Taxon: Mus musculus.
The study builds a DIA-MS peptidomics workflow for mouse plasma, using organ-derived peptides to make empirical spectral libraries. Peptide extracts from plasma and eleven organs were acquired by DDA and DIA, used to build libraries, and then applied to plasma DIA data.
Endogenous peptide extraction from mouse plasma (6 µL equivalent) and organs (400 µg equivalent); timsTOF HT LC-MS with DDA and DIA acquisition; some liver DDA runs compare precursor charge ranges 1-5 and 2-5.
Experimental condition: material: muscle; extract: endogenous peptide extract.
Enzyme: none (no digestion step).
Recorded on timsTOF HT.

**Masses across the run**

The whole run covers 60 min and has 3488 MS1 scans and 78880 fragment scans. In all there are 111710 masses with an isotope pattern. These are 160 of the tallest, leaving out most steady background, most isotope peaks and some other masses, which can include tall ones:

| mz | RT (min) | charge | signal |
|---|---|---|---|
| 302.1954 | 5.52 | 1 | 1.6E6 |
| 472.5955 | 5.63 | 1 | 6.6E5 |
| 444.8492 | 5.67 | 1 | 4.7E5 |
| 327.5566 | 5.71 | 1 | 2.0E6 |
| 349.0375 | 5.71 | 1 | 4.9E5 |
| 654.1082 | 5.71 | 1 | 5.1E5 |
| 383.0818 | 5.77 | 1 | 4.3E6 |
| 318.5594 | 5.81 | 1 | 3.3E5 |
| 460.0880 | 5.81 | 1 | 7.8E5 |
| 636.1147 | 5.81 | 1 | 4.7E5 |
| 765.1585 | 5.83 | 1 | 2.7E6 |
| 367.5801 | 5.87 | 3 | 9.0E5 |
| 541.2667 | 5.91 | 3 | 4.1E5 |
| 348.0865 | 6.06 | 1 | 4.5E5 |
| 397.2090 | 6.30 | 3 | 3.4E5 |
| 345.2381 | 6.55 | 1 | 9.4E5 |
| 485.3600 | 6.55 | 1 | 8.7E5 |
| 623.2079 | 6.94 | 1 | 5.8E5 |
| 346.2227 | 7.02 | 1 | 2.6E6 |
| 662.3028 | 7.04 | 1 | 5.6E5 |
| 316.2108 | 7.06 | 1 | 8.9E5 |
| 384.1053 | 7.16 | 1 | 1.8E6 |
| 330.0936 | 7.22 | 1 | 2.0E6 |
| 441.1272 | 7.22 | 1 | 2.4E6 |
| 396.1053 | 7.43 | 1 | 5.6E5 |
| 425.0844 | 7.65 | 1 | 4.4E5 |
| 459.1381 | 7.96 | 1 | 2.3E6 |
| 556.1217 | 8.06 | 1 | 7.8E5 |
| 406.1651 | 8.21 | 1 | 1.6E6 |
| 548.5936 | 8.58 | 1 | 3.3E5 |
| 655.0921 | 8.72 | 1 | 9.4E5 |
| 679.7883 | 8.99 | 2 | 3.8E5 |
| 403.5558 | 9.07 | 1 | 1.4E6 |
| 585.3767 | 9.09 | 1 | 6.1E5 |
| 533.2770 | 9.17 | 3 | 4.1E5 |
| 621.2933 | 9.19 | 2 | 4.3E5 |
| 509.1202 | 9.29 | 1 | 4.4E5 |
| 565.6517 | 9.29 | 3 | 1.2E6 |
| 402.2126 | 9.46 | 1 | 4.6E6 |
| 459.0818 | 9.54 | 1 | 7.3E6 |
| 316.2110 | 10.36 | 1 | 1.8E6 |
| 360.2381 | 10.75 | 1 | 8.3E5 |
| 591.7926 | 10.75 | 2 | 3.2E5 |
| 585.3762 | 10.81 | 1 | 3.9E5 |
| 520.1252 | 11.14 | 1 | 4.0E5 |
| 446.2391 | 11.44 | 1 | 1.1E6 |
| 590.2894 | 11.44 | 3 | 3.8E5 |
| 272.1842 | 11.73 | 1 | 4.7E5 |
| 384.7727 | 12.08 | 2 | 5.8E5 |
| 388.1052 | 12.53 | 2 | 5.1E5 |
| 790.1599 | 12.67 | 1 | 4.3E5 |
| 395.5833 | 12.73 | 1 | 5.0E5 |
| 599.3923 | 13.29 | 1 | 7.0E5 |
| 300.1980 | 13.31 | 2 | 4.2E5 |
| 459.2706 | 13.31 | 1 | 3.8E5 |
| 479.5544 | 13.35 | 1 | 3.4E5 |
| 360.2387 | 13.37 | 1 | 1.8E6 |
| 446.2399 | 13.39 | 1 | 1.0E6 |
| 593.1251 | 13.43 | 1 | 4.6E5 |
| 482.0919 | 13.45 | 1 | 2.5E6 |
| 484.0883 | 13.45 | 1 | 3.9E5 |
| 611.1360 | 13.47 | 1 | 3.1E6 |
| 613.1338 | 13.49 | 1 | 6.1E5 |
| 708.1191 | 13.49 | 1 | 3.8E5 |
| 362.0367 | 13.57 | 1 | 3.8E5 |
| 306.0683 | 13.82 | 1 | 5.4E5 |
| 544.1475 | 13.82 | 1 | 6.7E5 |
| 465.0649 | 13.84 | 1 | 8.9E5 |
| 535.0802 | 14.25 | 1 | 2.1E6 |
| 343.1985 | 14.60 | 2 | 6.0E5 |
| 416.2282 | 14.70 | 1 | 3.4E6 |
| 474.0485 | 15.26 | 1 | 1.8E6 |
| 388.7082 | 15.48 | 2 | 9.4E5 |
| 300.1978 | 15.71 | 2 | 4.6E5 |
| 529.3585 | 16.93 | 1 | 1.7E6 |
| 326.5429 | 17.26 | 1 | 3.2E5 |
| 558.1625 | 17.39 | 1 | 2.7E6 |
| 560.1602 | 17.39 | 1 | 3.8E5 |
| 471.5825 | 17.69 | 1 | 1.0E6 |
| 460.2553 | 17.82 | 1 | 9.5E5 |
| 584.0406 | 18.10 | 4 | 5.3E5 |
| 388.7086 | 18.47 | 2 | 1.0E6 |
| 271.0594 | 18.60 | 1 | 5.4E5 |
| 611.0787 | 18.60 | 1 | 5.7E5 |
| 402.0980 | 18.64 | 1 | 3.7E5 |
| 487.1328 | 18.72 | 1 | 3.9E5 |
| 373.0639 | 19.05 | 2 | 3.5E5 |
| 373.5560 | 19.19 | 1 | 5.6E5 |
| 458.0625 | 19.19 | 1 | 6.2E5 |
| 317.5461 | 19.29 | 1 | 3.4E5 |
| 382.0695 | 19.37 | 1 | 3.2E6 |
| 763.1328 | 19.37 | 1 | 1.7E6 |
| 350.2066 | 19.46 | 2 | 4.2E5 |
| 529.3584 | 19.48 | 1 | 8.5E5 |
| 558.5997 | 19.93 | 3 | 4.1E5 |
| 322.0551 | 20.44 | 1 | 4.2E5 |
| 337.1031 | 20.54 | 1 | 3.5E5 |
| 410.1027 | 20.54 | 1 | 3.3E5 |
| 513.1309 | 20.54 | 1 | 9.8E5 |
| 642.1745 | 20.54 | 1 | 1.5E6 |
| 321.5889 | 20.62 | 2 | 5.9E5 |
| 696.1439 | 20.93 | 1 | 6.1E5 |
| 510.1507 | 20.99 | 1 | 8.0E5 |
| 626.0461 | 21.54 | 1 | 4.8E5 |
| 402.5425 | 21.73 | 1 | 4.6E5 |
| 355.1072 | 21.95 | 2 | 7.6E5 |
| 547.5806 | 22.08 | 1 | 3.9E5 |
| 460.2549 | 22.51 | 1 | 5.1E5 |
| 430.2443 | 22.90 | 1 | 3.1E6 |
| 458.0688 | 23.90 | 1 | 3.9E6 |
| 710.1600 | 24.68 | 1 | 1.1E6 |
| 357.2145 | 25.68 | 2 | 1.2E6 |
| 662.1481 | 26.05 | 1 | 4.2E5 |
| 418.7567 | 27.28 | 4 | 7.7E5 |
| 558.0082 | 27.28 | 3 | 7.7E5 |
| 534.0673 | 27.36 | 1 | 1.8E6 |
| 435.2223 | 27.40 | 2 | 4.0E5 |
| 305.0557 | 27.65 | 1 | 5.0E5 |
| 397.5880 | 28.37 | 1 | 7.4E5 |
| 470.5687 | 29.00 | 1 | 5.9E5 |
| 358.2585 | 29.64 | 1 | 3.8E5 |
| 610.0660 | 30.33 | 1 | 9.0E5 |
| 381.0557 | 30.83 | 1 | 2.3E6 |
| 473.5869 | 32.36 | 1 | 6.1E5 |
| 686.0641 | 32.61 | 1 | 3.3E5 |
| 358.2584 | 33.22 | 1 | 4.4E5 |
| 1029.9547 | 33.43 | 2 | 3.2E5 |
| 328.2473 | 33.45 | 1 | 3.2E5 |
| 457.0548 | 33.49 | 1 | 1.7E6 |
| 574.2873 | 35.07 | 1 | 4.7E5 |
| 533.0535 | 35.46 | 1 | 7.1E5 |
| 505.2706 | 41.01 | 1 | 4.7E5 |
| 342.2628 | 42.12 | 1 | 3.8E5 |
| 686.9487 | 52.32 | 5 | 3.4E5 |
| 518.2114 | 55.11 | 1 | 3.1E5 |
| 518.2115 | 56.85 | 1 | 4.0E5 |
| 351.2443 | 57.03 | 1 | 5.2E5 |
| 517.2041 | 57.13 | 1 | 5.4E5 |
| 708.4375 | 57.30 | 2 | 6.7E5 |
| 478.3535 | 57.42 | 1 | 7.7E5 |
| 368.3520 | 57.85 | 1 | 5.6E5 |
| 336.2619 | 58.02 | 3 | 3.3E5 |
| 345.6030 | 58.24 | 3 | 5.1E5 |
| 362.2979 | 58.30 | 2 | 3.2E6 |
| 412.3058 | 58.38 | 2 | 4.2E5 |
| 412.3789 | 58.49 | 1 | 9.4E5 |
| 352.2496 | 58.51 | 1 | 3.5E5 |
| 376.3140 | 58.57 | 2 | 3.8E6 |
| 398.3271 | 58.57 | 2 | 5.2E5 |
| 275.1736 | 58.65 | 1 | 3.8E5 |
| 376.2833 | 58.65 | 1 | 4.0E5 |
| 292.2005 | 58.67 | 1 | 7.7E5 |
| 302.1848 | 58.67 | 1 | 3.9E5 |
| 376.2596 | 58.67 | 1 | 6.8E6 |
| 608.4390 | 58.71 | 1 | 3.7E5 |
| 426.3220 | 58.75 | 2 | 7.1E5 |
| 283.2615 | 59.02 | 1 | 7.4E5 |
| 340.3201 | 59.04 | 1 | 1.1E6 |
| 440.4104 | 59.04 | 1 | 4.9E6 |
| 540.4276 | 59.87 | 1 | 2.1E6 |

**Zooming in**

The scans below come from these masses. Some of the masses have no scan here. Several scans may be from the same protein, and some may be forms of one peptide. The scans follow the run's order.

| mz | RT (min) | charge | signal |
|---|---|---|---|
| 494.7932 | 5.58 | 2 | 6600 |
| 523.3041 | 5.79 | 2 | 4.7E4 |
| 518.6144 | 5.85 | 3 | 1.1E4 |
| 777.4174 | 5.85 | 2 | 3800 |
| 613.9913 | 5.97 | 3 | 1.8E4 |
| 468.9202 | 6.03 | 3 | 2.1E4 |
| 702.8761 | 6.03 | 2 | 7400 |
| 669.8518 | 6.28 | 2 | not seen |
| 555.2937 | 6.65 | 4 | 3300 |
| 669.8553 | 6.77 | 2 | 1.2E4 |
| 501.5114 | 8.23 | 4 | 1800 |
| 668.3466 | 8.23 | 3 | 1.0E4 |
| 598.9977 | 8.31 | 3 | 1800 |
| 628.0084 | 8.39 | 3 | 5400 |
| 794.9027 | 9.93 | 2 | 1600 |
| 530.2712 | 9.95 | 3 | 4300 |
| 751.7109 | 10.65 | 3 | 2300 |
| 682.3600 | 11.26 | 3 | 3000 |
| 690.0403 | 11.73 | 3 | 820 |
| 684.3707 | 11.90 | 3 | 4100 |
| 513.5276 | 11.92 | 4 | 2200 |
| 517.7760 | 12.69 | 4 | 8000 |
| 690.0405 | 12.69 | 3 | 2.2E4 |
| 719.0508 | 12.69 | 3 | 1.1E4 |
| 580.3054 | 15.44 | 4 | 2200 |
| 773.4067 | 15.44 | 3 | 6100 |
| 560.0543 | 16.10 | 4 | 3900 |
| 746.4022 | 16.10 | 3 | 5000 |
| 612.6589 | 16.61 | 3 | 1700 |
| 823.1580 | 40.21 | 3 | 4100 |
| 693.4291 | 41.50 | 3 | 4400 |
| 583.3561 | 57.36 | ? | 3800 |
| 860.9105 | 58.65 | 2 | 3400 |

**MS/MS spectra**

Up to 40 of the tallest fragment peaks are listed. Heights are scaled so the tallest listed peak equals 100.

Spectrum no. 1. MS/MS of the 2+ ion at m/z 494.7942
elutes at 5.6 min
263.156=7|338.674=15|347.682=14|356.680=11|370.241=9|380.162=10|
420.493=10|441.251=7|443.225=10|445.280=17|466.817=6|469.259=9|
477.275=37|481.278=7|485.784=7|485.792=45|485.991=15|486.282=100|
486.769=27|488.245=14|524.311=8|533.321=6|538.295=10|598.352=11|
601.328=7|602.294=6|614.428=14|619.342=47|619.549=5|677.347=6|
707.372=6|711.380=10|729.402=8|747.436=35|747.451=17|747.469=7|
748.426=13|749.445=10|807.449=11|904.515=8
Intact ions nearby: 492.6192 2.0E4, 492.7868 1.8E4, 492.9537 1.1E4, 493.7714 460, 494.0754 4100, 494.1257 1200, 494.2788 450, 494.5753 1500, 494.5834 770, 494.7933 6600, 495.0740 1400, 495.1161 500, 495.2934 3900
First choice: QLKSSGQLK (90%)
Protein: Svs2 protein (Semg1, Q3B802)
Fragment annotation: y(4)+ (445.280), y(6)+ (619.342), y(7)+ (747.436), b(3)+ (370.241), b(6)+ (601.328), b(7)+ (729.402), b(7)-H2O+ (711.380), b(7)-NH3++ (356.680), precursor-H2O++ (485.784), precursor-NH3++ (486.282)

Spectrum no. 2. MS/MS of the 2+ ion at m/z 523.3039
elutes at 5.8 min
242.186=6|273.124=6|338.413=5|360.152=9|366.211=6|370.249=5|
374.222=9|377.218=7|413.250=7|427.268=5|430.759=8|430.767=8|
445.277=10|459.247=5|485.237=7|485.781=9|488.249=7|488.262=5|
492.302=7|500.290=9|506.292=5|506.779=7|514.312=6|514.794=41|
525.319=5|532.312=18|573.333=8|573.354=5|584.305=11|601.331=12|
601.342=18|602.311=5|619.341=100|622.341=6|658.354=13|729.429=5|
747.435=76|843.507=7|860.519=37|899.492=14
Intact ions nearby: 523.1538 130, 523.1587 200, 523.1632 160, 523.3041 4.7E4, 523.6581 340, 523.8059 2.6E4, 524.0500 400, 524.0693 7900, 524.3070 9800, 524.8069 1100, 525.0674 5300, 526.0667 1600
Against scan 1, the neutral mass is about 57.02 Da heavier. The peaks in common include scan 1's y(4)+, y(6)+ and y(7)+. Shifted by that mass: scan 1's b(3)+ to 427.268 (b(4)+ here), b(6)+ to 658.354 (b(7)+ here).
First choice: GQLKSSGQLK (99%)
Protein: Svs2 protein (Semg1, Q3B802)
Fragment annotation: y(4)+ (445.277), y(5)+ (532.312), y(6)+ (619.341), y(7)+ (747.435), y(7)++ (374.222), y(8)+ (860.519), y(8)++ (430.767), b(4)+ (427.268), b(6)+ (601.331), b(7)+ (658.354), b(9)+ (899.492), y(2)-H2O+ (242.186), y(6)-NH3+ (602.311), y(7)-H2O+ (729.429), y(9)-H2O++ (485.781), b(6)-NH3+ (584.305), a(6)+ (573.333), precursor-NH3++ (514.794), internal SSGQ (360.152)

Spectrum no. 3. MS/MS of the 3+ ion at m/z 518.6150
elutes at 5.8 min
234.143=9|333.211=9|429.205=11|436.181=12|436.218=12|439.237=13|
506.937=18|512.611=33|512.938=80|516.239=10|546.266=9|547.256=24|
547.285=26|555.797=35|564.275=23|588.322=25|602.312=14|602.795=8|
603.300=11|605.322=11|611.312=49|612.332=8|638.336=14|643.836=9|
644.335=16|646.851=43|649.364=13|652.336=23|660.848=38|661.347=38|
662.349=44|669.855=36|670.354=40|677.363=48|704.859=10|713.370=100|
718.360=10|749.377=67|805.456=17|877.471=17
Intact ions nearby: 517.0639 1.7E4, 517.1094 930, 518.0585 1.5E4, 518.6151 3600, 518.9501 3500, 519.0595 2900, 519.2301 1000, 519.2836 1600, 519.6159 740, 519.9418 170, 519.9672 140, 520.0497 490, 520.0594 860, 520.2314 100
First choice: KSYGQLKSGGSQVKS (99%)
Protein: Svs2 protein (Semg1, Q3B802)
Fragment annotation: y(2)+ (234.143), y(3)+ (333.211), y(6)+ (605.322), y(7)+ (662.349), y(8)+ (749.377), y(9)+ (877.471), y(9)++ (439.237), y(12)++ (588.322), y(13)++ (669.855), y(14)++ (713.370), b(4)+ (436.218), b(5)+ (564.275), b(6)+ (677.363), b(7)+ (805.456), b(11)++ (547.285), b(12)++ (611.312), b(13)++ (660.848), y(7)-H2O+ (644.335), y(13)-NH3++ (661.347), y(14)-NH3++ (704.859), b(5)-H2O+ (546.266), b(5)-NH3+ (547.256), b(12)-H2O++ (602.312), b(12)-NH3++ (602.795), b(13)-NH3++ (652.336), a(6)+ (649.364), precursor-H2O+++ (512.611), precursor-NH3+++ (512.938), internal SYGQ (436.181), b(12)-NH3++ 13C (603.300), y(13)++ 13C (670.354)

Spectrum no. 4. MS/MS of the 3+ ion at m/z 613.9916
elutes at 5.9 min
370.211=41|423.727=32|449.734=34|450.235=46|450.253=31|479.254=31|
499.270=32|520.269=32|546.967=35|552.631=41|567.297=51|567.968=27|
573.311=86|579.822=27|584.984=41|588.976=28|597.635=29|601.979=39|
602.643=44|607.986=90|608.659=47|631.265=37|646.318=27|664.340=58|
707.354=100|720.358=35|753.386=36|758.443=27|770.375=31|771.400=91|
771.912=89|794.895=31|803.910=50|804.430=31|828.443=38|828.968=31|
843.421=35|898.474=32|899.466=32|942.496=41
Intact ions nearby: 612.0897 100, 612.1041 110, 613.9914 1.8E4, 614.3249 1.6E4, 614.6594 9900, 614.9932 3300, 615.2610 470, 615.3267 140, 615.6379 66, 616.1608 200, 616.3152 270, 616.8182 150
First choice: GQLKSGGSQVKSYGQTKS (90%)
Protein: Svs2 protein (Semg1, Q3B802)
Fragment annotation: y(5)+ (520.269), y(7)+ (770.375), y(8)+ (898.474), y(8)++ (449.734), y(9)++ (499.270), y(14)++ (707.354), y(15)++ (771.400), b(9)+ (843.421), b(10)+ (942.496), b(15)++ (753.386), b(16)++ (803.910), b(16)-H2O++ (794.895), precursor-H2O+++ (607.986)

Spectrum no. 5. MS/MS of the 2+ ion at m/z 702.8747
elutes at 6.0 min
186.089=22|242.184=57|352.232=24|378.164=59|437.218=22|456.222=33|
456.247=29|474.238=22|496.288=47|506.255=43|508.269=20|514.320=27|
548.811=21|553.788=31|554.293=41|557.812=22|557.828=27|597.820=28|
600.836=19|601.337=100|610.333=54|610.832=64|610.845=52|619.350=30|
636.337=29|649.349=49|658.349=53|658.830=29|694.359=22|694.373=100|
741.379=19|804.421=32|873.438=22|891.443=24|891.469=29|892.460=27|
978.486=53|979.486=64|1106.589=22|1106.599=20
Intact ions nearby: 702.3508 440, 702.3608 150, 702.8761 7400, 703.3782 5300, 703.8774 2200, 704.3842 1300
Relative to scan 2, this peptide measures about 359.14 Da heavier. Recurring here: scan 2's b(6)+ and b(7)+. Moved by the same mass, divided by the ion's charge: scan 2's y(4)+ to 804.421 (y(9)+ here), y(5)+ to 891.443 (y(10)+ here), y(6)+ to 978.486 (y(11)+ here), y(7)+ to 1106.589 (y(12)+ here), y(7)++ to 553.788 (y(12)++ here).
First choice: GQLKSSGQLKSGGSA (99%)
Protein: Svs2 protein (Semg1, Q3B802)
Fragment annotation: y(5)+ (378.164), y(6)+ (506.255), y(7)+ (619.350), y(9)+ (804.421), y(10)+ (891.443), y(11)+ (978.486), y(12)+ (1106.589), y(12)++ (553.788), y(13)++ (610.333), b(2)+ (186.089), b(6)+ (601.337), b(7)+ (658.349), b(11)++ (557.812), y(10)-H2O+ (873.438), y(10)-H2O++ (437.218), b(5)-H2O+ (496.288), b(11)-H2O++ (548.811), b(14)-H2O++ (649.349), precursor-NH3++ (694.359), y(12)++ 13C (554.293), y(13)++ 13C (610.832), y(11)+ 13C (979.486)

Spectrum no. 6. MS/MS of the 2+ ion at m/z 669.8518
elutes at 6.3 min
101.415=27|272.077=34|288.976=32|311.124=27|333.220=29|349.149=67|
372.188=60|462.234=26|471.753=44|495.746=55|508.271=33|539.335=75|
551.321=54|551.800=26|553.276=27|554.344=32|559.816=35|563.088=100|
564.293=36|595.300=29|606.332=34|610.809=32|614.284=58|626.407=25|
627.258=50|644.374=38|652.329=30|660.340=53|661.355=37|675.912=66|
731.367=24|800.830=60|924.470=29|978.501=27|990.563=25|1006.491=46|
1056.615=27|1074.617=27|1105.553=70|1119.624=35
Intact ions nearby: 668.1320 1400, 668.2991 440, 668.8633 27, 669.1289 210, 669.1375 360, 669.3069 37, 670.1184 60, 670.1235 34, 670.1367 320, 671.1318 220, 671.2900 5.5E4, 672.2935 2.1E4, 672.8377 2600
Against scan 3, the neutral mass is about 215.13 Da lighter. The peaks in common include scan 3's y(3)+. Moved by the same mass, divided by the ion's charge: that scan's b(5)+ to 349.149 (b(3)+ here), b(6)+ to 462.234 (b(4)+ here), b(13)++ to 553.276 (b(11)++ here).
First choice: YGQLKSGGSQVKS (80%)
Protein: Svs2 protein (Semg1, Q3B802), if the peptide is right
Fragment annotation: y(3)+ (333.220), y(10)+ (990.563), y(11)++ (559.816), b(3)+ (349.149), b(4)+ (462.234), b(10)+ (1006.491), b(11)+ (1105.553), b(11)++ (553.276), y(8)-H2O+ (731.367), b(6)-NH3+ (660.340), a(10)+ (978.501), internal GSQV (372.188)

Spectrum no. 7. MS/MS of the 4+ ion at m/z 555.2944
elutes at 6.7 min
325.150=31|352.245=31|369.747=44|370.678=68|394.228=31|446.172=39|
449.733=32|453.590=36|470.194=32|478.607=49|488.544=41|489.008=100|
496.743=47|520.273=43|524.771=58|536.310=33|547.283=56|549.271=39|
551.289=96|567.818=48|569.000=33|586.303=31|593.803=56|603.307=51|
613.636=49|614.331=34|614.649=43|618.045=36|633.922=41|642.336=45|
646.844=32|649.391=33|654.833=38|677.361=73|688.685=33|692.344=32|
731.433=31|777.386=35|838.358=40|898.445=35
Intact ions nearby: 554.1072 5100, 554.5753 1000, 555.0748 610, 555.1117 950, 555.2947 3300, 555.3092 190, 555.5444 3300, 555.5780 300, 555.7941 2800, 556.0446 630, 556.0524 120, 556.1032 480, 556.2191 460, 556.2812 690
First choice: KSYGQLKSGGSQVKSYGQTKS (60%)
Protein: Svs2 protein (Semg1, Q3B802), if the peptide is right
Fragment annotation: y(5)+ (520.273), y(8)+ (898.445), y(8)++ (449.733), b(6)+ (677.361), b(11)++ (547.283), y(13)-H2O++ (654.833), b(7)-H2O++ (394.228)

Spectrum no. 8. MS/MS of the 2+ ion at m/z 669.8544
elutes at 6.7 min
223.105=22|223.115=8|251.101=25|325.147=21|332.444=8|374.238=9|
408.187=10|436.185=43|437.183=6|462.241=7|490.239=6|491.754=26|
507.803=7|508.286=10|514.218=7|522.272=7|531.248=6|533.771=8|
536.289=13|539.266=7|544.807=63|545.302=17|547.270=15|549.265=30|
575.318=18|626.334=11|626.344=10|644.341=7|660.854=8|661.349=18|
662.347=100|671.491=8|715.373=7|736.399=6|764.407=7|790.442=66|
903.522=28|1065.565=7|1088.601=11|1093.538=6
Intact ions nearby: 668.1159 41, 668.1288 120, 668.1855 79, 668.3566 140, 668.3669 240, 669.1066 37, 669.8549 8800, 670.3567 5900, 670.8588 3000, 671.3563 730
First choice: SYGQLKSGGSQVK (99%)
Protein: Svs2 protein (Semg1, Q3B802)
Fragment annotation: y(3)+ (374.238), y(6)+ (575.318), y(7)+ (662.347), y(8)+ (790.442), y(9)+ (903.522), y(11)+ (1088.601), y(11)++ (544.807), y(12)++ (626.334), b(2)+ (251.101), b(4)+ (436.185), b(5)+ (549.265), b(7)+ (764.407), b(11)+ (1093.538), b(11)++ (547.270), y(7)-H2O+ (644.341), y(11)-NH3++ (536.289), b(5)-H2O+ (531.248), a(2)+ (223.105), a(4)+ (408.187), a(7)+ (736.399), precursor-H2O++ (660.854), precursor-NH3++ (661.349)

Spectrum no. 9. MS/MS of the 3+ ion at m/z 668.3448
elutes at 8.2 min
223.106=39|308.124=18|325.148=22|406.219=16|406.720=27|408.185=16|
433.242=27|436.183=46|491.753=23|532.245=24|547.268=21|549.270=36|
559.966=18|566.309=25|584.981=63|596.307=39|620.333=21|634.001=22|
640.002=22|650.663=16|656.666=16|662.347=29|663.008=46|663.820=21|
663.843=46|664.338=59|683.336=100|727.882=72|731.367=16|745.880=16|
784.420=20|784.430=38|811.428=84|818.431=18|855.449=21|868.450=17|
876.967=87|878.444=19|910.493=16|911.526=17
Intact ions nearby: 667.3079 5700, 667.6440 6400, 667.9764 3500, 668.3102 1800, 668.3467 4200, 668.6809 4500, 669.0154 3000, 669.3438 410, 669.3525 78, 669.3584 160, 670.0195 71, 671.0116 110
Relative to scan 8, the neutral mass is about 664.32 Da heavier. The peaks in common include that scan's b(4)+, b(5)+ and b(11)++. Moved by the same mass, divided by the ion's charge: scan 8's y(11)++ to 876.967 (y(17)++ here).
First choice: SYGQLKSGGSQVKSYGQTK (99%)
Protein: Svs2 protein (Semg1, Q3B802)
Fragment annotation: y(4)+ (433.242), y(5)+ (596.307), y(6)+ (683.336), y(7)+ (811.428), y(7)++ (406.219), y(8)+ (910.493), y(13)++ (663.843), y(14)++ (727.882), y(15)++ (784.430), y(17)++ (876.967), y(17)+++ (584.981), b(3)+ (308.124), b(4)+ (436.183), b(5)+ (549.270), b(9)+ (878.444), b(11)++ (547.268), y(17)-NH3++ (868.450), b(5)-NH3+ (532.245), a(2)+ (223.106), precursor-H2O+++ (662.347)

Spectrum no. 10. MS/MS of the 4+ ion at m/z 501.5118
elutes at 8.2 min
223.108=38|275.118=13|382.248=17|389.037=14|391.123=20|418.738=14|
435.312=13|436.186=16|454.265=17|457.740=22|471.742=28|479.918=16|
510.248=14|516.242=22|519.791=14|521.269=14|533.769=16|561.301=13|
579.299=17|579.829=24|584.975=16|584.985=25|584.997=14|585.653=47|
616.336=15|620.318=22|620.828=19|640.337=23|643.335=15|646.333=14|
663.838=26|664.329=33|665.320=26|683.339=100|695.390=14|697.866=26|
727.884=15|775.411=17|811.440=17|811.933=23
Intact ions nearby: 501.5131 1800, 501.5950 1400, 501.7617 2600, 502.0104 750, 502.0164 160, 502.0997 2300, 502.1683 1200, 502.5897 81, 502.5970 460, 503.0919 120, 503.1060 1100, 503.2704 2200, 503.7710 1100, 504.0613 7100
Same neutral mass as scan 9, at another charge and at about the same time. The peaks in common include scan 9's b(4)+, y(6)+, y(7)+, y(13)++, y(14)++ and y(17)+++.
First choice: SYGQLKSGGSQVKSYGQTK (90%)
Protein: Svs2 protein (Semg1, Q3B802)
Fragment annotation: y(6)+ (683.339), y(7)+ (811.440), y(9)++ (519.791), y(12)++ (620.318), y(13)++ (663.838), y(14)++ (727.884), y(17)+++ (584.975), b(4)+ (436.186), y(6)-H2O+ (665.320), y(15)-H2O++ (775.411), a(2)+ (223.108)

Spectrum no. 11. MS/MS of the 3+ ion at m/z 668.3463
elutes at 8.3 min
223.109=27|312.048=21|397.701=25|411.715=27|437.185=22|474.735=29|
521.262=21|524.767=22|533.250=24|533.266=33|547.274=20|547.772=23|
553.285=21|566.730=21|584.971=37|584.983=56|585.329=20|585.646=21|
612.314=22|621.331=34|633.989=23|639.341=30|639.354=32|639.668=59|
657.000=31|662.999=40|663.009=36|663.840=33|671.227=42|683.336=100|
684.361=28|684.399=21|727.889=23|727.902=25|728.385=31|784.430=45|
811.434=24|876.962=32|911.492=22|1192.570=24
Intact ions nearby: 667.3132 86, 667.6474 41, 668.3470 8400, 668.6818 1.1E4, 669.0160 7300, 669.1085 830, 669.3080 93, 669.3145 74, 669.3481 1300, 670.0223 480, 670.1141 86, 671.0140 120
Same neutral mass as scan 10, at another charge and at about the same time. Shared peaks include scan 10's y(6)+, y(7)+, y(13)++, y(14)++ and y(17)+++.
First choice: SYGQLKSGGSQVKSYGQTK (90%)
Protein: Svs2 protein (Semg1, Q3B802)
Fragment annotation: y(6)+ (683.336), y(7)+ (811.434), y(13)++ (663.840), y(14)++ (727.889), y(15)++ (784.430), y(17)++ (876.962), y(17)+++ (584.983), y(18)+++ (639.341), b(11)++ (547.274), a(2)+ (223.109), b(11)++ 13C (547.772), y(14)++ 13C (728.385)

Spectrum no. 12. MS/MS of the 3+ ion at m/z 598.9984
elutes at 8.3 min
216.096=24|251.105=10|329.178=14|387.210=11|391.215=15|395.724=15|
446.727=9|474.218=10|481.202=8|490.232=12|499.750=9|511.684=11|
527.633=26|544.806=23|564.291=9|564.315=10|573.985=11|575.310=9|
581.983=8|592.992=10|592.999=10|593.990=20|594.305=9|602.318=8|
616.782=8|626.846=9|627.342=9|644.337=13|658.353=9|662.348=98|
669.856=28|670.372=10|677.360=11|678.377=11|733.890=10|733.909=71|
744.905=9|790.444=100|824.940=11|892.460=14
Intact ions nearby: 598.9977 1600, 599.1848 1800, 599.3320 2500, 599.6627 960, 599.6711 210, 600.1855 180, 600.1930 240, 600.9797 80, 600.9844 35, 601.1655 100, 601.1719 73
Against scan 8, the neutral mass is about 456.28 Da heavier. Shared peaks include that scan's y(6)+, y(7)+, y(8)+ and y(11)++. Shifted by that mass: scan 8's b(4)+ to 892.460 (b(8)+ here).
First choice: SQIKSYGQLKSGGSQVK (99%)
Protein: Svs2 protein (Semg1, Q3B802)
Fragment annotation: y(6)+ (575.310), y(7)+ (662.348), y(8)+ (790.444), y(8)++ (395.724), y(11)++ (544.806), y(13)++ (669.856), y(14)++ (733.909), b(2)+ (216.096), b(3)+ (329.178), b(8)+ (892.460), b(8)++ (446.727), b(16)++ (824.940), y(7)-H2O+ (644.337), y(8)-NH3++ (387.210), b(11)-NH3++ (602.318), precursor-H2O+++ (592.992), internal SY (251.105)

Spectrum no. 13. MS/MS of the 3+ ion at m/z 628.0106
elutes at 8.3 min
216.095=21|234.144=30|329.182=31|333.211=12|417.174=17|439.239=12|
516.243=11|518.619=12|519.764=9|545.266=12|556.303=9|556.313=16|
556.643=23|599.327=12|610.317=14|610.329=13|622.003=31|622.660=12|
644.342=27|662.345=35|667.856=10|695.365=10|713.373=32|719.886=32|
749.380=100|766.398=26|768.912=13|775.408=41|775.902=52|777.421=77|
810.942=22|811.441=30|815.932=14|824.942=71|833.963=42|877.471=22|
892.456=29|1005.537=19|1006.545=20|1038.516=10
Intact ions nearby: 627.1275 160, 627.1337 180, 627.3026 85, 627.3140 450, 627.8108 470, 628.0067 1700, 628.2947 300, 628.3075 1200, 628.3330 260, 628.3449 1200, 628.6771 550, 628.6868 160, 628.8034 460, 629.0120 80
Against scan 12, this peptide measures about 87.04 Da heavier. Shared peaks include scan 12's b(2)+, b(3)+, b(8)+ and b(16)++. Moved by the same mass, divided by the ion's charge: scan 12's y(6)+ to 662.345 (y(7)+ here), y(7)+ to 749.380 (y(8)+ here), y(8)+ to 877.471 (y(9)+ here), y(8)++ to 439.239 (y(9)++ here), y(13)++ to 713.373 (y(14)++ here).
First choice: SQIKSYGQLKSGGSQVKS (99%)
Protein: Svs2 protein (Semg1, Q3B802)
Fragment annotation: y(2)+ (234.144), y(3)+ (333.211), y(7)+ (662.345), y(8)+ (749.380), y(9)+ (877.471), y(9)++ (439.239), y(14)++ (713.373), y(15)++ (777.421), y(16)++ (833.963), y(16)+++ (556.313), b(2)+ (216.095), b(3)+ (329.182), b(8)+ (892.456), b(9)+ (1005.537), b(13)++ (667.856), b(15)++ (775.408), b(16)++ (824.942), y(7)-H2O+ (644.342), y(15)-NH3++ (768.912), b(15)-H2O++ (766.398), b(16)-H2O++ (815.932), precursor-H2O+++ (622.003), y(16)+++ 13C (556.643), b(15)++ 13C (775.902), b(9)+ 13C (1006.545)

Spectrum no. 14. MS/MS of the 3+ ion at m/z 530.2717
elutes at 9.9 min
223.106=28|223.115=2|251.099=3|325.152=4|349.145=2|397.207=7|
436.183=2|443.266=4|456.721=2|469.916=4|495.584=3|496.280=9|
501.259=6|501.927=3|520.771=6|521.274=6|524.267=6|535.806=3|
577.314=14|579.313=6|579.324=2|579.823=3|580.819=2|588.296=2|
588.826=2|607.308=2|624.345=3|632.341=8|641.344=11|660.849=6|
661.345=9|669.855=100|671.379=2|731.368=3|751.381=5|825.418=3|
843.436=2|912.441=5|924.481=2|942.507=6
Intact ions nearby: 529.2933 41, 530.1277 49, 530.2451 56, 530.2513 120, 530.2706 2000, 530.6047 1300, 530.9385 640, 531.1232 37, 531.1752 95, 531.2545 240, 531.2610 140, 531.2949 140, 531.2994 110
Compared with scan 8, this peptide measures about 250.10 Da heavier. The peaks in common include that scan's b(2)+ and b(4)+. Shifted by that mass, divided by the ion's charge: scan 8's y(3)+ to 624.345 (y(5)+ here), y(6)+ to 825.418 (y(8)+ here), y(7)+ to 912.441 (y(9)+ here), y(11)++ to 669.855 (y(13)++ here), y(12)++ to 751.381 (y(14)++ here).
First choice: SYGQLKSGGSQVKSY (99%)
Protein: Svs2 protein (Semg1, Q3B802)
Fragment annotation: y(3)+ (397.207), y(4)+ (496.280), y(5)+ (624.345), y(8)+ (825.418), y(9)+ (912.441), y(9)++ (456.721), y(10)++ (520.771), y(11)++ (577.314), y(12)++ (641.344), y(13)++ (669.855), y(14)++ (751.381), y(14)+++ (501.259), b(2)+ (251.099), b(4)+ (436.183), b(13)++ (660.849), y(5)-NH3+ (607.308), y(12)-H2O++ (632.341), y(13)-NH3++ (661.345), b(12)-NH3++ (588.296), a(2)+ (223.106), precursor-H2O+++ (524.267), y(10)++ 13C (521.274)

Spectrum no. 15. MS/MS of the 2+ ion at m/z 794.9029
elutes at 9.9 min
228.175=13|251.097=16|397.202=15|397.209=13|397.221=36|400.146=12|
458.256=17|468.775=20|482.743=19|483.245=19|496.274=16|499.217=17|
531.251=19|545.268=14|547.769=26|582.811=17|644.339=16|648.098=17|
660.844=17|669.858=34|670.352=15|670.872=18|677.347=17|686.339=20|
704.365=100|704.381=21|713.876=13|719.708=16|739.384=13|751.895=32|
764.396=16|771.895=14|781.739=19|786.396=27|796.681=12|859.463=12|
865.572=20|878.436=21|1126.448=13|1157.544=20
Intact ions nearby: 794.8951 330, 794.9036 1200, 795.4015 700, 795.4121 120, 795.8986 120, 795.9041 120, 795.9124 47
The same neutral mass as scan 14, in a different charge state and at about the same time. The peaks in common include that scan's b(13)++, y(3)+, y(4)+ and y(13)++.
First choice: SYGQLKSGGSQVKSY (99%)
Protein: Svs2 protein (Semg1, Q3B802)
Fragment annotation: y(3)+ (397.209), y(4)+ (496.274), y(13)++ (669.858), b(7)+ (764.396), b(9)+ (878.436), b(10)++ (483.245), b(13)++ (660.844), b(14)++ (704.365), b(5)-H2O+ (531.251), precursor-NH3++ (786.396)

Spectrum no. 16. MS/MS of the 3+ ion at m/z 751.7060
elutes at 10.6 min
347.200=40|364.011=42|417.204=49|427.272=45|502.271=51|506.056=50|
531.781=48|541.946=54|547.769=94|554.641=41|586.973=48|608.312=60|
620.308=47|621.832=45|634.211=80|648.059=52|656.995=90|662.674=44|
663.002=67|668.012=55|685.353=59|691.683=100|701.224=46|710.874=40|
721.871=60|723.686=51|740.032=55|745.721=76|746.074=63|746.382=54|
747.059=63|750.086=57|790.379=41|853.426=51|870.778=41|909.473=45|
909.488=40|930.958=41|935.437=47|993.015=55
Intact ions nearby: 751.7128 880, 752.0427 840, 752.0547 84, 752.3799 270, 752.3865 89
First choice: SYGQLKSGGSQVKSYGQTKSY (60%)
Protein: Svs2 protein (Semg1, Q3B802), if the peptide is right
Fragment annotation: y(17)++ (909.473), b(19)++ (993.015), y(5)-H2O+ (608.312), b(7)-H2O+ (746.382), precursor-H2O+++ (745.721)

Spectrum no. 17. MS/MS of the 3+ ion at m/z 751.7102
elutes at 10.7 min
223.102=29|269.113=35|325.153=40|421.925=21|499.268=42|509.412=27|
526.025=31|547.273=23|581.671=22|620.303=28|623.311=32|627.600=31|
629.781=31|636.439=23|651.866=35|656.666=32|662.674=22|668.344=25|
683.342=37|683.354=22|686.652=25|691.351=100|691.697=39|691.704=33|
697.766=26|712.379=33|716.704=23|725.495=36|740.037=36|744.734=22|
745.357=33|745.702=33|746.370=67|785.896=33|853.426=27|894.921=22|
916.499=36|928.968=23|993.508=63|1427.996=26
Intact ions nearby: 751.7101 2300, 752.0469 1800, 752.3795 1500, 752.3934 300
Relative to scan 9, this peptide measures about 250.10 Da heavier. Recurring here: that scan's b(11)++. Shifted by that mass, divided by the ion's charge: scan 9's y(4)+ to 683.342 (y(6)+ here), y(17)+++ to 668.344 (y(19)+++ here).
First choice: SYGQLKSGGSQVKSYGQTKSY (90%)
Protein: Svs2 protein (Semg1, Q3B802)
Fragment annotation: y(2)+ (269.113), y(6)+ (683.342), y(14)++ (745.357), y(19)+++ (668.344), b(11)++ (547.273), b(15)++ (785.896), b(18)++ (928.968), y(19)-NH3++ (993.508), b(7)-H2O+ (746.370), precursor-H2O+++ (745.702)

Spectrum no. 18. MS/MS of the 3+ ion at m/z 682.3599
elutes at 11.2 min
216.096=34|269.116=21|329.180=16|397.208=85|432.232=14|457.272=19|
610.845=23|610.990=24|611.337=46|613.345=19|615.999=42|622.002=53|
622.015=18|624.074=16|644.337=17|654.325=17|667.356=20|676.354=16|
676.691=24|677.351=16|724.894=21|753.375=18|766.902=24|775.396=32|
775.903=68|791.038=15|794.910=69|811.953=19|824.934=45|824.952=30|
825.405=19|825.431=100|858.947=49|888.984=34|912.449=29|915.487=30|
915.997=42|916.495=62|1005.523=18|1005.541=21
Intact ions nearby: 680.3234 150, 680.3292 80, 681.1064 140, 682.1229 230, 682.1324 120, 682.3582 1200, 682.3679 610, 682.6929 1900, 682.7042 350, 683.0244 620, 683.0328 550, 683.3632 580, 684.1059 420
Compared with scan 13, this peptide measures about 163.05 Da heavier. Shared peaks include scan 13's b(2)+, b(3)+, b(9)+, b(15)++ and b(16)++. Moved by the same mass, divided by the ion's charge: that scan's y(7)+ to 825.405 (y(8)+ here), y(8)+ to 912.449 (y(9)+ here), y(14)++ to 794.910 (y(15)++ here), y(15)++ to 858.947 (y(16)++ here), y(16)++ to 915.487 (y(17)++ here).
First choice: SQIKSYGQLKSGGSQVKSY (99%)
Protein: Svs2 protein (Semg1, Q3B802)
Fragment annotation: y(2)+ (269.116), y(3)+ (397.208), y(8)+ (825.405), y(9)+ (912.449), y(15)++ (794.910), y(16)++ (858.947), y(17)++ (915.487), b(2)+ (216.096), b(3)+ (329.180), b(4)+ (457.272), b(9)+ (1005.541), b(11)++ (610.845), b(15)++ (775.396), b(16)++ (824.934), b(17)++ (888.984), b(15)-NH3++ (766.902), precursor-H2O+++ (676.354), precursor-NH3+++ (676.691), y(17)++ 13C (915.997), y(17)++ 13C2 (916.495)

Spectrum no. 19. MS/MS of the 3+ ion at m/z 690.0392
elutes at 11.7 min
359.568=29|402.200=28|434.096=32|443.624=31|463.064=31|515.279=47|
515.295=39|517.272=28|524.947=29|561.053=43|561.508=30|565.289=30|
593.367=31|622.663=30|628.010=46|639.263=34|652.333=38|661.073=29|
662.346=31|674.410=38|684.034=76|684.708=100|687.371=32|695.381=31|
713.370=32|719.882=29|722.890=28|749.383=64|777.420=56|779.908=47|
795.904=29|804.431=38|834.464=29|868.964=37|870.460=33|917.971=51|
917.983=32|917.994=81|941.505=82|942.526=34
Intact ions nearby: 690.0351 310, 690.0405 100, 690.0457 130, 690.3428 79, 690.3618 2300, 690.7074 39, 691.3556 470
Against scan 13, the neutral mass is about 186.09 Da heavier. The peaks in common include that scan's y(7)+, y(8)+, y(14)++ and y(15)++. Shifted by that mass, divided by the ion's charge: that scan's b(3)+ to 515.279 (b(5)+ here), b(16)++ to 917.983 (b(18)++ here).
First choice: SVSQIKSYGQLKSGGSQVKS (90%)
Protein: Svs2 protein (Semg1, Q3B802)
Fragment annotation: y(7)+ (662.346), y(8)+ (749.383), y(14)++ (713.370), y(15)++ (777.420), y(18)++ (941.505), y(18)+++ (628.010), b(4)+ (402.200), b(5)+ (515.279), b(16)++ (804.431), b(18)++ (917.983), b(13)-NH3++ (695.381), b(16)-NH3++ (795.904), precursor-H2O+++ (684.034)

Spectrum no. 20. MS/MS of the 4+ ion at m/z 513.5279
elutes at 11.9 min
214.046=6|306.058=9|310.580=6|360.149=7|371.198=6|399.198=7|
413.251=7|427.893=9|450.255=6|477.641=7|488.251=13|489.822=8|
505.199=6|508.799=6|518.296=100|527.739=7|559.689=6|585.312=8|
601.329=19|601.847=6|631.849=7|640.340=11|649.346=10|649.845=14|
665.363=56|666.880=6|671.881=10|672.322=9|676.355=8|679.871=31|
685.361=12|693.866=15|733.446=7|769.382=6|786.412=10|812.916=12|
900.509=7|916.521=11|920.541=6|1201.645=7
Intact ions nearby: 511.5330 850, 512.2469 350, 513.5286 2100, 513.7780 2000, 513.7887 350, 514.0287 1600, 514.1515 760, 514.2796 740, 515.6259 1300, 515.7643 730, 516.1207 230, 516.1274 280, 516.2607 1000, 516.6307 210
First choice: GQLKSSGQLKSGGSAFGQVKS (90%)
Protein: Svs2 protein (Semg1, Q3B802)
Fragment annotation: y(5)+ (518.296), y(6)+ (665.363), y(17)++ (812.916), b(6)+ (601.329), b(8)+ (786.412), b(9)++ (450.255), b(15)++ (693.866), b(20)+++ (649.346), b(7)-H2O+ (640.340), b(8)-NH3+ (769.382), b(14)-NH3++ (649.845), b(15)-NH3++ (685.361), internal SSGQ (360.149), internal GQVK (413.251)

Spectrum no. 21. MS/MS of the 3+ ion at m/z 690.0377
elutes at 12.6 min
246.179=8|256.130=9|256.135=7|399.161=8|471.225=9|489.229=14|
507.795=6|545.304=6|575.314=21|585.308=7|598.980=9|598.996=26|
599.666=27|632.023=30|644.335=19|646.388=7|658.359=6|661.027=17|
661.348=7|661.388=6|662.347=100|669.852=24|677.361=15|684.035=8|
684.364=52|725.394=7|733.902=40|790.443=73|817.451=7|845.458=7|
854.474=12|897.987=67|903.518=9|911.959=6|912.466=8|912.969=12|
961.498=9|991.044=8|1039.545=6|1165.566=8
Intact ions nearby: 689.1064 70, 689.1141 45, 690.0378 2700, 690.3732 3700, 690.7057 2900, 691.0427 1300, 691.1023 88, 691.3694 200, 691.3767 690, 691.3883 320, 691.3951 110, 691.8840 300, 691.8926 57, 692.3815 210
Compared with scan 12, this peptide measures about 273.12 Da heavier. Shared peaks include that scan's y(6)+, y(7)+, y(8)+, y(13)++ and y(14)++. Shifted by that mass, divided by the ion's charge: that scan's b(8)+ to 1165.566 (b(11)+ here), b(16)++ to 961.498 (b(19)++ here).
First choice: SSVSQIKSYGQLKSGGSQVK (99%)
Protein: Svs2 protein (Semg1, Q3B802)
Fragment annotation: y(2)+ (246.179), y(6)+ (575.314), y(7)+ (662.347), y(8)+ (790.443), y(9)+ (903.518), y(13)++ (669.852), y(14)++ (733.902), y(16)++ (854.474), y(17)++ (897.987), y(17)+++ (598.996), y(19)++ (991.044), y(19)+++ (661.027), b(5)+ (489.229), b(8)+ (817.451), b(11)+ (1165.566), b(18)++ (911.959), b(19)++ (961.498), y(7)-H2O+ (644.335), y(13)-NH3++ (661.348), y(14)-NH3++ (725.394), y(16)-H2O++ (845.458), b(3)-H2O+ (256.130), b(5)-H2O+ (471.225), precursor-H2O+++ (684.035), precursor-NH3+++ (684.364), b(18)++ 13C (912.466), b(18)++ 13C2 (912.969)

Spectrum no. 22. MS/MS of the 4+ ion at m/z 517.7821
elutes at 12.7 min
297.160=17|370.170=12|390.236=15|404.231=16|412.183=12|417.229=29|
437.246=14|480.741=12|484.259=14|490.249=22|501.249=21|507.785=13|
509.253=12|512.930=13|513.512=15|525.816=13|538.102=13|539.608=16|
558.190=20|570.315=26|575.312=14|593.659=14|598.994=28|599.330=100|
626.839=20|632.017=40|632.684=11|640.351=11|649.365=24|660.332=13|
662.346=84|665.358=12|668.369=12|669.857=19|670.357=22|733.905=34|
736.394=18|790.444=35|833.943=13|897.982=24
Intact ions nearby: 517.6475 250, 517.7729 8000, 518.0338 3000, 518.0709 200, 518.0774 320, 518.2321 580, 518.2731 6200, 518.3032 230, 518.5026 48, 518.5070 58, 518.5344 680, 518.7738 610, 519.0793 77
Same neutral mass as scan 21, in a different charge state and at about the same time. Recurring here: that scan's y(6)+, y(7)+, y(8)+, y(13)++, y(14)++, y(17)++ and y(17)+++.
First choice: SSVSQIKSYGQLKSGGSQVK (90%)
Protein: Svs2 protein (Semg1, Q3B802)
Fragment annotation: y(6)+ (575.312), y(7)+ (662.346), y(8)+ (790.444), y(13)++ (669.857), y(14)++ (733.905), y(17)++ (897.982), y(17)+++ (598.994), y(18)+++ (632.017), y(10)-NH3++ (507.785), y(13)++ 13C (670.357)

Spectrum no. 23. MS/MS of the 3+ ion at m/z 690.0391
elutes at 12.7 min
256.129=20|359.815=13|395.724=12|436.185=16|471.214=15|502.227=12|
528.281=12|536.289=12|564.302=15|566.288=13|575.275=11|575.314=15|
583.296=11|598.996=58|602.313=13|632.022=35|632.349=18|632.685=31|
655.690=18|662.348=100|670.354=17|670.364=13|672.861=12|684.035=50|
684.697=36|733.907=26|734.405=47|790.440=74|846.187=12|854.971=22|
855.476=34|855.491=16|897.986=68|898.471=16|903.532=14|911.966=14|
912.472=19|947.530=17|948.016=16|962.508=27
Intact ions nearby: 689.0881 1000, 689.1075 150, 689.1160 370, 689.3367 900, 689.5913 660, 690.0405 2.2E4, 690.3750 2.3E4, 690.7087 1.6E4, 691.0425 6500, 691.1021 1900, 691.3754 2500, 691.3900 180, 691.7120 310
Same neutral mass as scan 22, at another charge and at about the same time. Shared peaks include scan 22's y(6)+, y(7)+, y(8)+, y(14)++, y(17)++, y(17)+++ and y(18)+++.
First choice: SSVSQIKSYGQLKSGGSQVK (90%)
Protein: Svs2 protein (Semg1, Q3B802)
Fragment annotation: y(6)+ (575.314), y(7)+ (662.348), y(8)+ (790.440), y(8)++ (395.724), y(9)+ (903.532), y(14)++ (733.907), y(17)++ (897.986), y(17)+++ (598.996), y(18)++ (947.530), y(18)+++ (632.022), b(6)+ (602.313), b(11)++ (583.296), b(18)++ (911.966), y(11)-NH3++ (536.289), b(3)-H2O+ (256.129), b(5)-H2O+ (471.214), precursor-H2O+++ (684.035), internal SYGQ (436.185), b(18)++ 13C (912.472)

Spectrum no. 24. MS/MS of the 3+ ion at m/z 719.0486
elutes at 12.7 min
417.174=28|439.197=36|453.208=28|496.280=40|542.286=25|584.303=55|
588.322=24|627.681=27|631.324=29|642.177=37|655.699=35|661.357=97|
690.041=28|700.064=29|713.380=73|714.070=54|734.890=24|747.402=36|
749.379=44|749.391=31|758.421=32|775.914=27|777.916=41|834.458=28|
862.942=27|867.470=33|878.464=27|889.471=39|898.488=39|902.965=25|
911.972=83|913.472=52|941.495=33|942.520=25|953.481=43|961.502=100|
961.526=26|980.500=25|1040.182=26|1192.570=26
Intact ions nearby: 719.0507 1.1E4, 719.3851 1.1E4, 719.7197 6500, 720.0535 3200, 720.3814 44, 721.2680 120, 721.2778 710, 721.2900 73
Against scan 21, this peptide measures about 87.03 Da heavier. The peaks in common include that scan's b(18)++ and b(19)++. Shifted by that mass, divided by the ion's charge: that scan's y(7)+ to 749.379 (y(8)+ here), y(19)+++ to 690.041 (y(20)+++ here).
First choice: SSVSQIKSYGQLKSGGSQVKS (90%)
Protein: Svs2 protein (Semg1, Q3B802)
Fragment annotation: y(8)+ (749.379), y(12)++ (588.322), y(20)+++ (690.041), b(9)+ (980.500), b(14)++ (747.402), b(15)++ (775.914), b(18)++ (911.972), b(19)++ (961.502), y(17)-NH3++ (889.471), b(6)-H2O+ (584.303), b(12)-NH3++ (631.324), b(18)-H2O++ (902.965)

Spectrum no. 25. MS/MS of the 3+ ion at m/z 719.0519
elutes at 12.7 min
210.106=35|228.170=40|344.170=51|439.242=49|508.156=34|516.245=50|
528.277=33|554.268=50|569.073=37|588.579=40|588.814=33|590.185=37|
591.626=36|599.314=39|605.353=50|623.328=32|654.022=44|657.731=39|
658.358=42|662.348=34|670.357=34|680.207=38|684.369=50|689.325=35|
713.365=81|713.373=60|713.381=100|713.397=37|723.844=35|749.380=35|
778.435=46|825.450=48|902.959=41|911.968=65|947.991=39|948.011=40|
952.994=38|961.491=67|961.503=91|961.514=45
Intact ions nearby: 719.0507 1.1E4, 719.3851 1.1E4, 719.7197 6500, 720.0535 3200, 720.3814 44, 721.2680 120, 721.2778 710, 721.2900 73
Same precursor as scan 24 and at about the same time. Recurring here: that scan's b(18)++, b(19)++ and y(8)+.
First choice: SSVSQIKSYGQLKSGGSQVKS (90%)
Protein: Svs2 protein (Semg1, Q3B802)
Fragment annotation: y(7)+ (662.348), y(8)+ (749.380), y(9)++ (439.242), y(14)++ (713.373), b(18)++ (911.968), b(19)++ (961.503), y(16)-NH3++ (825.450), b(7)-NH3+ (713.381), b(18)-H2O++ (902.959), b(19)-NH3++ (952.994)

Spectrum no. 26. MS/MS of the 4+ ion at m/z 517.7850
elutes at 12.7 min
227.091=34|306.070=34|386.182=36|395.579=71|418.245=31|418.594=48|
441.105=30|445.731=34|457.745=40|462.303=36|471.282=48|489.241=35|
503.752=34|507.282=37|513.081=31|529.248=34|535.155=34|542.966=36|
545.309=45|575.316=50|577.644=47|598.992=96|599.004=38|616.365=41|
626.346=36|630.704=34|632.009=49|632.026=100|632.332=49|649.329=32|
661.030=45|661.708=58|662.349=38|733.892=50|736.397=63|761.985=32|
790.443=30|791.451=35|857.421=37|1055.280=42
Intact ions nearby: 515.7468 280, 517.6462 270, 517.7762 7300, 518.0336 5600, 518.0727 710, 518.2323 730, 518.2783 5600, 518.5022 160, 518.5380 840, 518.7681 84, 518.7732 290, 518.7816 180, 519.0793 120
Same precursor as scan 22 and at about the same time. Recurring here: that scan's y(6)+, y(7)+, y(8)+, y(14)++, y(17)+++ and y(18)+++.
First choice: SSVSQIKSYGQLKSGGSQVK (90%)
Protein: Svs2 protein (Semg1, Q3B802)
Fragment annotation: y(6)+ (575.316), y(7)+ (662.349), y(8)+ (790.443), y(12)++ (626.346), y(14)++ (733.892), y(17)+++ (598.992), y(18)+++ (632.026), y(19)+++ (661.030), y(10)-H2O++ (507.282)

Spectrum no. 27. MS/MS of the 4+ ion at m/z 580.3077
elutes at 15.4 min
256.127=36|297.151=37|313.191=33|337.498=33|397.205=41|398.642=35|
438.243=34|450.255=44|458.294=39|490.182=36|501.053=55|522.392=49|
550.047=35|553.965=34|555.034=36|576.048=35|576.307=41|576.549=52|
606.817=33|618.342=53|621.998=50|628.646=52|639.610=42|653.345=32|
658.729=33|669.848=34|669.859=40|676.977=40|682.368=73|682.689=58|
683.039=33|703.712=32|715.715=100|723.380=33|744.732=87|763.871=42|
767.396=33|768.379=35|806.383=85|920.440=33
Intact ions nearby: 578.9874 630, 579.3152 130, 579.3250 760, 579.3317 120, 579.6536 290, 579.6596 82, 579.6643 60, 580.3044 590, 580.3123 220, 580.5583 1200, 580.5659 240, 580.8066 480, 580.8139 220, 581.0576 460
First choice: SSVSQIKSYGQLKSGGSQVKSY (60%)
Protein: Svs2 protein (Semg1, Q3B802), if the peptide is right
Fragment annotation: y(3)+ (397.205), y(7)+ (768.379), y(13)++ (669.859), y(18)+++ (653.345), y(19)+++ (682.368), b(3)-H2O+ (256.127), b(15)-NH3++ (767.396), precursor-NH3++++ (576.048)

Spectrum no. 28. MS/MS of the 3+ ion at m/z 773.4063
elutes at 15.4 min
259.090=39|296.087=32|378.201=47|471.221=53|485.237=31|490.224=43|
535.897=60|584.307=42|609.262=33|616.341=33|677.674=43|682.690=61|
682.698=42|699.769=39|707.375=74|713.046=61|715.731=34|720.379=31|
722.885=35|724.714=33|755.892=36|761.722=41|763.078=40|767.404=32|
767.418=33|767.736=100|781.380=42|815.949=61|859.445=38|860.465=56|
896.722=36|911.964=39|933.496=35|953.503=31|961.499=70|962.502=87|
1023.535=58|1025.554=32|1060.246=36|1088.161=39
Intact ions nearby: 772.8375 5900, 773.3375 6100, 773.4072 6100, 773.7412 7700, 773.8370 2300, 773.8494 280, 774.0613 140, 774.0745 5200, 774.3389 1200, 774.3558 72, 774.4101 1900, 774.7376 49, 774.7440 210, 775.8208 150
Relative to scan 18, the neutral mass is about 273.14 Da heavier. Moved by the same mass, divided by the ion's charge: scan 18's b(15)++ to 911.964 (b(18)++ here), b(16)++ to 961.499 (b(19)++ here), b(17)++ to 1025.554 (b(20)++ here).
First choice: SSVSQIKSYGQLKSGGSQVKSY (60%)
Protein: Svs2 protein (Semg1, Q3B802), if the peptide is right
Fragment annotation: b(18)++ (911.964), b(19)++ (961.499), b(20)++ (1025.554), b(5)-H2O+ (471.221), b(6)-H2O+ (584.307), b(9)-H2O+ (962.502), precursor-H2O+++ (767.404), precursor-NH3+++ (767.736)

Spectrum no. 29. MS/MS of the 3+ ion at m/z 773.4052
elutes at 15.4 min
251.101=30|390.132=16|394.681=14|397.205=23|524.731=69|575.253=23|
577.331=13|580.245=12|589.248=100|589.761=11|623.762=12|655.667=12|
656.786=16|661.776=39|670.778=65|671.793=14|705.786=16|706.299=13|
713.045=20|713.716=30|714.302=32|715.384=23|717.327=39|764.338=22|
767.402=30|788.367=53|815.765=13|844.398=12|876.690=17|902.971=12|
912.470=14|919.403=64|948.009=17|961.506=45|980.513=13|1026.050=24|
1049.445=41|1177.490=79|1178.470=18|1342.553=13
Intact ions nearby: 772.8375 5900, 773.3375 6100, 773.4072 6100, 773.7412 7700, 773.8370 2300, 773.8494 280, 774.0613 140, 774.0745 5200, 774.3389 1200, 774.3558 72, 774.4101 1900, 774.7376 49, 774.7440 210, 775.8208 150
First choice: SSVSQIKSYGQLKSGGSQVKSY (60%)
Protein: Svs2 protein (Semg1, Q3B802), if the peptide is right
Fragment annotation: y(3)+ (397.205), y(20)+++ (715.384), b(9)+ (980.513), b(19)++ (961.506), y(2)-H2O+ (251.101), b(18)-H2O++ (902.971), precursor-H2O+++ (767.402)
Another precursor seems to contribute: RAGGSGSGSAMEEYSV, 2+, precursor 772.83. Ions: b(9)+ (717.327), b(10)+ (788.367), b(11)+ (919.403), b(13)+ (1177.490)

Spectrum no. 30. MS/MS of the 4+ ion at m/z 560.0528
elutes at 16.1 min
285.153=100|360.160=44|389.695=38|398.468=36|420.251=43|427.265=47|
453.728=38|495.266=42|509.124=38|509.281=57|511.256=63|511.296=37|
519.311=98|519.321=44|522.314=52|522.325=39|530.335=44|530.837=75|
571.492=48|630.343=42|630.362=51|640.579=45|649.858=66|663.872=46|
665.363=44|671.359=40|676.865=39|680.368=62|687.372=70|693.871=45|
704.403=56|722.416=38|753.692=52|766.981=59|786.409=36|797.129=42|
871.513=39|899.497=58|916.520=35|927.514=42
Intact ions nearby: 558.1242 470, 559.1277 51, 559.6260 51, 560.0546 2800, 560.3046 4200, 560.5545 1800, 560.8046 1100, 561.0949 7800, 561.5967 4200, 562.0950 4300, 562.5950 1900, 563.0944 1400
Compared with scan 20, this peptide measures about 186.10 Da heavier. Recurring here: scan 20's b(8)+ and b(15)++. Shifted by that mass: scan 20's y(5)+ to 704.403 (y(7)+ here).
First choice: GQLKSSGQLKSGGSAFGQVKSSV (90%)
Protein: Svs2 protein (Semg1, Q3B802)
Fragment annotation: y(4)+ (420.251), y(5)+ (519.311), y(7)+ (704.403), b(4)+ (427.265), b(8)+ (786.409), b(9)+ (899.497), b(15)++ (693.871), y(6)-NH3+ (630.343), y(7)-NH3+ (687.372)

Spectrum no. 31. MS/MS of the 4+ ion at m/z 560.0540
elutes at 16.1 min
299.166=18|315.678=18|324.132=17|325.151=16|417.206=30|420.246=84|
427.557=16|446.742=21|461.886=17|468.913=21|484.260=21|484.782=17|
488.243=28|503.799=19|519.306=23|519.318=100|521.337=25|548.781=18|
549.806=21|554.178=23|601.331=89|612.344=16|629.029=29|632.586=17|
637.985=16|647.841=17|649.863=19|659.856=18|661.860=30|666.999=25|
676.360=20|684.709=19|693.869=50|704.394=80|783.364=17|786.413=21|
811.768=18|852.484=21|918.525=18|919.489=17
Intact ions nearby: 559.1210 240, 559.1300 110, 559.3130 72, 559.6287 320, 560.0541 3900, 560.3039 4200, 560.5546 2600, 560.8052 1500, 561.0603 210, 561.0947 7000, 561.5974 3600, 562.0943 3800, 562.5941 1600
Same precursor as scan 30 and at about the same time. Shared peaks include that scan's b(8)+, b(15)++, y(4)+, y(5)+ and y(7)+.
First choice: GQLKSSGQLKSGGSAFGQVKSSV (90%)
Protein: Svs2 protein (Semg1, Q3B802)
Fragment annotation: y(4)+ (420.246), y(5)+ (519.318), y(7)+ (704.394), y(21)+++ (684.709), b(6)+ (601.331), b(8)+ (786.413), b(15)++ (693.869), y(6)-NH3++ (315.678)

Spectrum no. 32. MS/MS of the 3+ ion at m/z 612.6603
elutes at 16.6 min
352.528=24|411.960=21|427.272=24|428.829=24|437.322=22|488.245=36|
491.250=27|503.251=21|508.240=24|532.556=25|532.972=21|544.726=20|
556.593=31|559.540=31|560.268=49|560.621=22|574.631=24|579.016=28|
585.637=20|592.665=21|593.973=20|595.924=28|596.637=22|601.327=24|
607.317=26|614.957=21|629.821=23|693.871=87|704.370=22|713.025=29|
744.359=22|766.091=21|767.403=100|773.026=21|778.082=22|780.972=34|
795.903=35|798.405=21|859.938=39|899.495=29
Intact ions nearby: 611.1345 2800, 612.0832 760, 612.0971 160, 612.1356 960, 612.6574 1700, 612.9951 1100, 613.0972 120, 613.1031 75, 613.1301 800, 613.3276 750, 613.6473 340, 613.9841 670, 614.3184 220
Compared with scan 30, the neutral mass is about 401.22 Da lighter. Recurring here: scan 30's b(4)+, b(9)+ and b(15)++.
First choice: GQLKSSGQLKSGGSAFGQV (90%)
Protein: Svs2 protein (Semg1, Q3B802)
Fragment annotation: b(4)+ (427.272), b(6)+ (601.327), b(9)+ (899.495), b(15)++ (693.871), b(16)++ (767.403), b(17)++ (795.903), b(18)++ (859.938)

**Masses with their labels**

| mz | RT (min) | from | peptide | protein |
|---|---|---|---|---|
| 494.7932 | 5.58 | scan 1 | QLKSSGQLK | Semg1 |
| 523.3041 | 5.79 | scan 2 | GQLKSSGQLK | Semg1 |
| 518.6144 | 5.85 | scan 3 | KSYGQLKSGGSQVKS | Semg1 |
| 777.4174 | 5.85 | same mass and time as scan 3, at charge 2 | KSYGQLKSGGSQVKS | Semg1 |
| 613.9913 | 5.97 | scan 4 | GQLKSGGSQVKSYGQTKS | Semg1 |
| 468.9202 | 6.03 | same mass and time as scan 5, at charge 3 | GQLKSSGQLKSGGSA | Semg1 |
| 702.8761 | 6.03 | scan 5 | GQLKSSGQLKSGGSA | Semg1 |
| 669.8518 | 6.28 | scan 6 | YGQLKSGGSQVKS (uncertain) | Semg1, if the peptide is right |
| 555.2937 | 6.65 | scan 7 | KSYGQLKSGGSQVKSYGQTKS (uncertain) | Semg1, if the peptide is right |
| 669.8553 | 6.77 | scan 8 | SYGQLKSGGSQVK | Semg1 |
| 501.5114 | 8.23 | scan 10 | SYGQLKSGGSQVKSYGQTK | Semg1 |
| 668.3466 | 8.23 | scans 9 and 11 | SYGQLKSGGSQVKSYGQTK | Semg1 |
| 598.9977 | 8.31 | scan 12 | SQIKSYGQLKSGGSQVK | Semg1 |
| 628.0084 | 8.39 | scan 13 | SQIKSYGQLKSGGSQVKS | Semg1 |
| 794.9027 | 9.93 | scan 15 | SYGQLKSGGSQVKSY | Semg1 |
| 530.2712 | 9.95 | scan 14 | SYGQLKSGGSQVKSY | Semg1 |
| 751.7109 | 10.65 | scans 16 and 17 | SYGQLKSGGSQVKSYGQTKSY | Semg1 |
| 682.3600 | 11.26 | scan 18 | SQIKSYGQLKSGGSQVKSY | Semg1 |
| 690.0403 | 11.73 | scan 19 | SVSQIKSYGQLKSGGSQVKS | Semg1 |
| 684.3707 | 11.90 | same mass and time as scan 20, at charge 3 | GQLKSSGQLKSGGSAFGQVKS | Semg1 |
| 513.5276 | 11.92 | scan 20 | GQLKSSGQLKSGGSAFGQVKS | Semg1 |
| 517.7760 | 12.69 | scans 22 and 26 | SSVSQIKSYGQLKSGGSQVK | Semg1 |
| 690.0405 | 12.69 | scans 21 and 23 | SSVSQIKSYGQLKSGGSQVK | Semg1 |
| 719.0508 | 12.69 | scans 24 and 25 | SSVSQIKSYGQLKSGGSQVKS | Semg1 |
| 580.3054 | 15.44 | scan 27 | SSVSQIKSYGQLKSGGSQVKSY (uncertain) | Semg1, if the peptide is right |
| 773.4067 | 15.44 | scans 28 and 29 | SSVSQIKSYGQLKSGGSQVKSY (uncertain) | Semg1, if the peptide is right |
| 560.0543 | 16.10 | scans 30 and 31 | GQLKSSGQLKSGGSAFGQVKSSV | Semg1 |
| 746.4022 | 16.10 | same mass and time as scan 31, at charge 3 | GQLKSSGQLKSGGSAFGQVKSSV | Semg1 |
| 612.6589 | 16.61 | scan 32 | GQLKSSGQLKSGGSAFGQV | Semg1 |
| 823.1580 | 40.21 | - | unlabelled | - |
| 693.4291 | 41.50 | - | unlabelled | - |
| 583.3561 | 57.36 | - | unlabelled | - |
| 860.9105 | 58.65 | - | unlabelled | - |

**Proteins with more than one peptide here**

- Scans 1, 2, 3, 4, 5, 8, 9, 10, 11, 12, 13, 14, 15, 17, 18, 19, 20, 21, 22, 23, 24, 25, 26, 30, 31 and 32: 18 peptides of Svs2 protein (Semg1, Q3B802). These scans cover residues 174-221 of its 409 residues. Scans 6, 7, 16, 27, 28 and 29 may belong here too.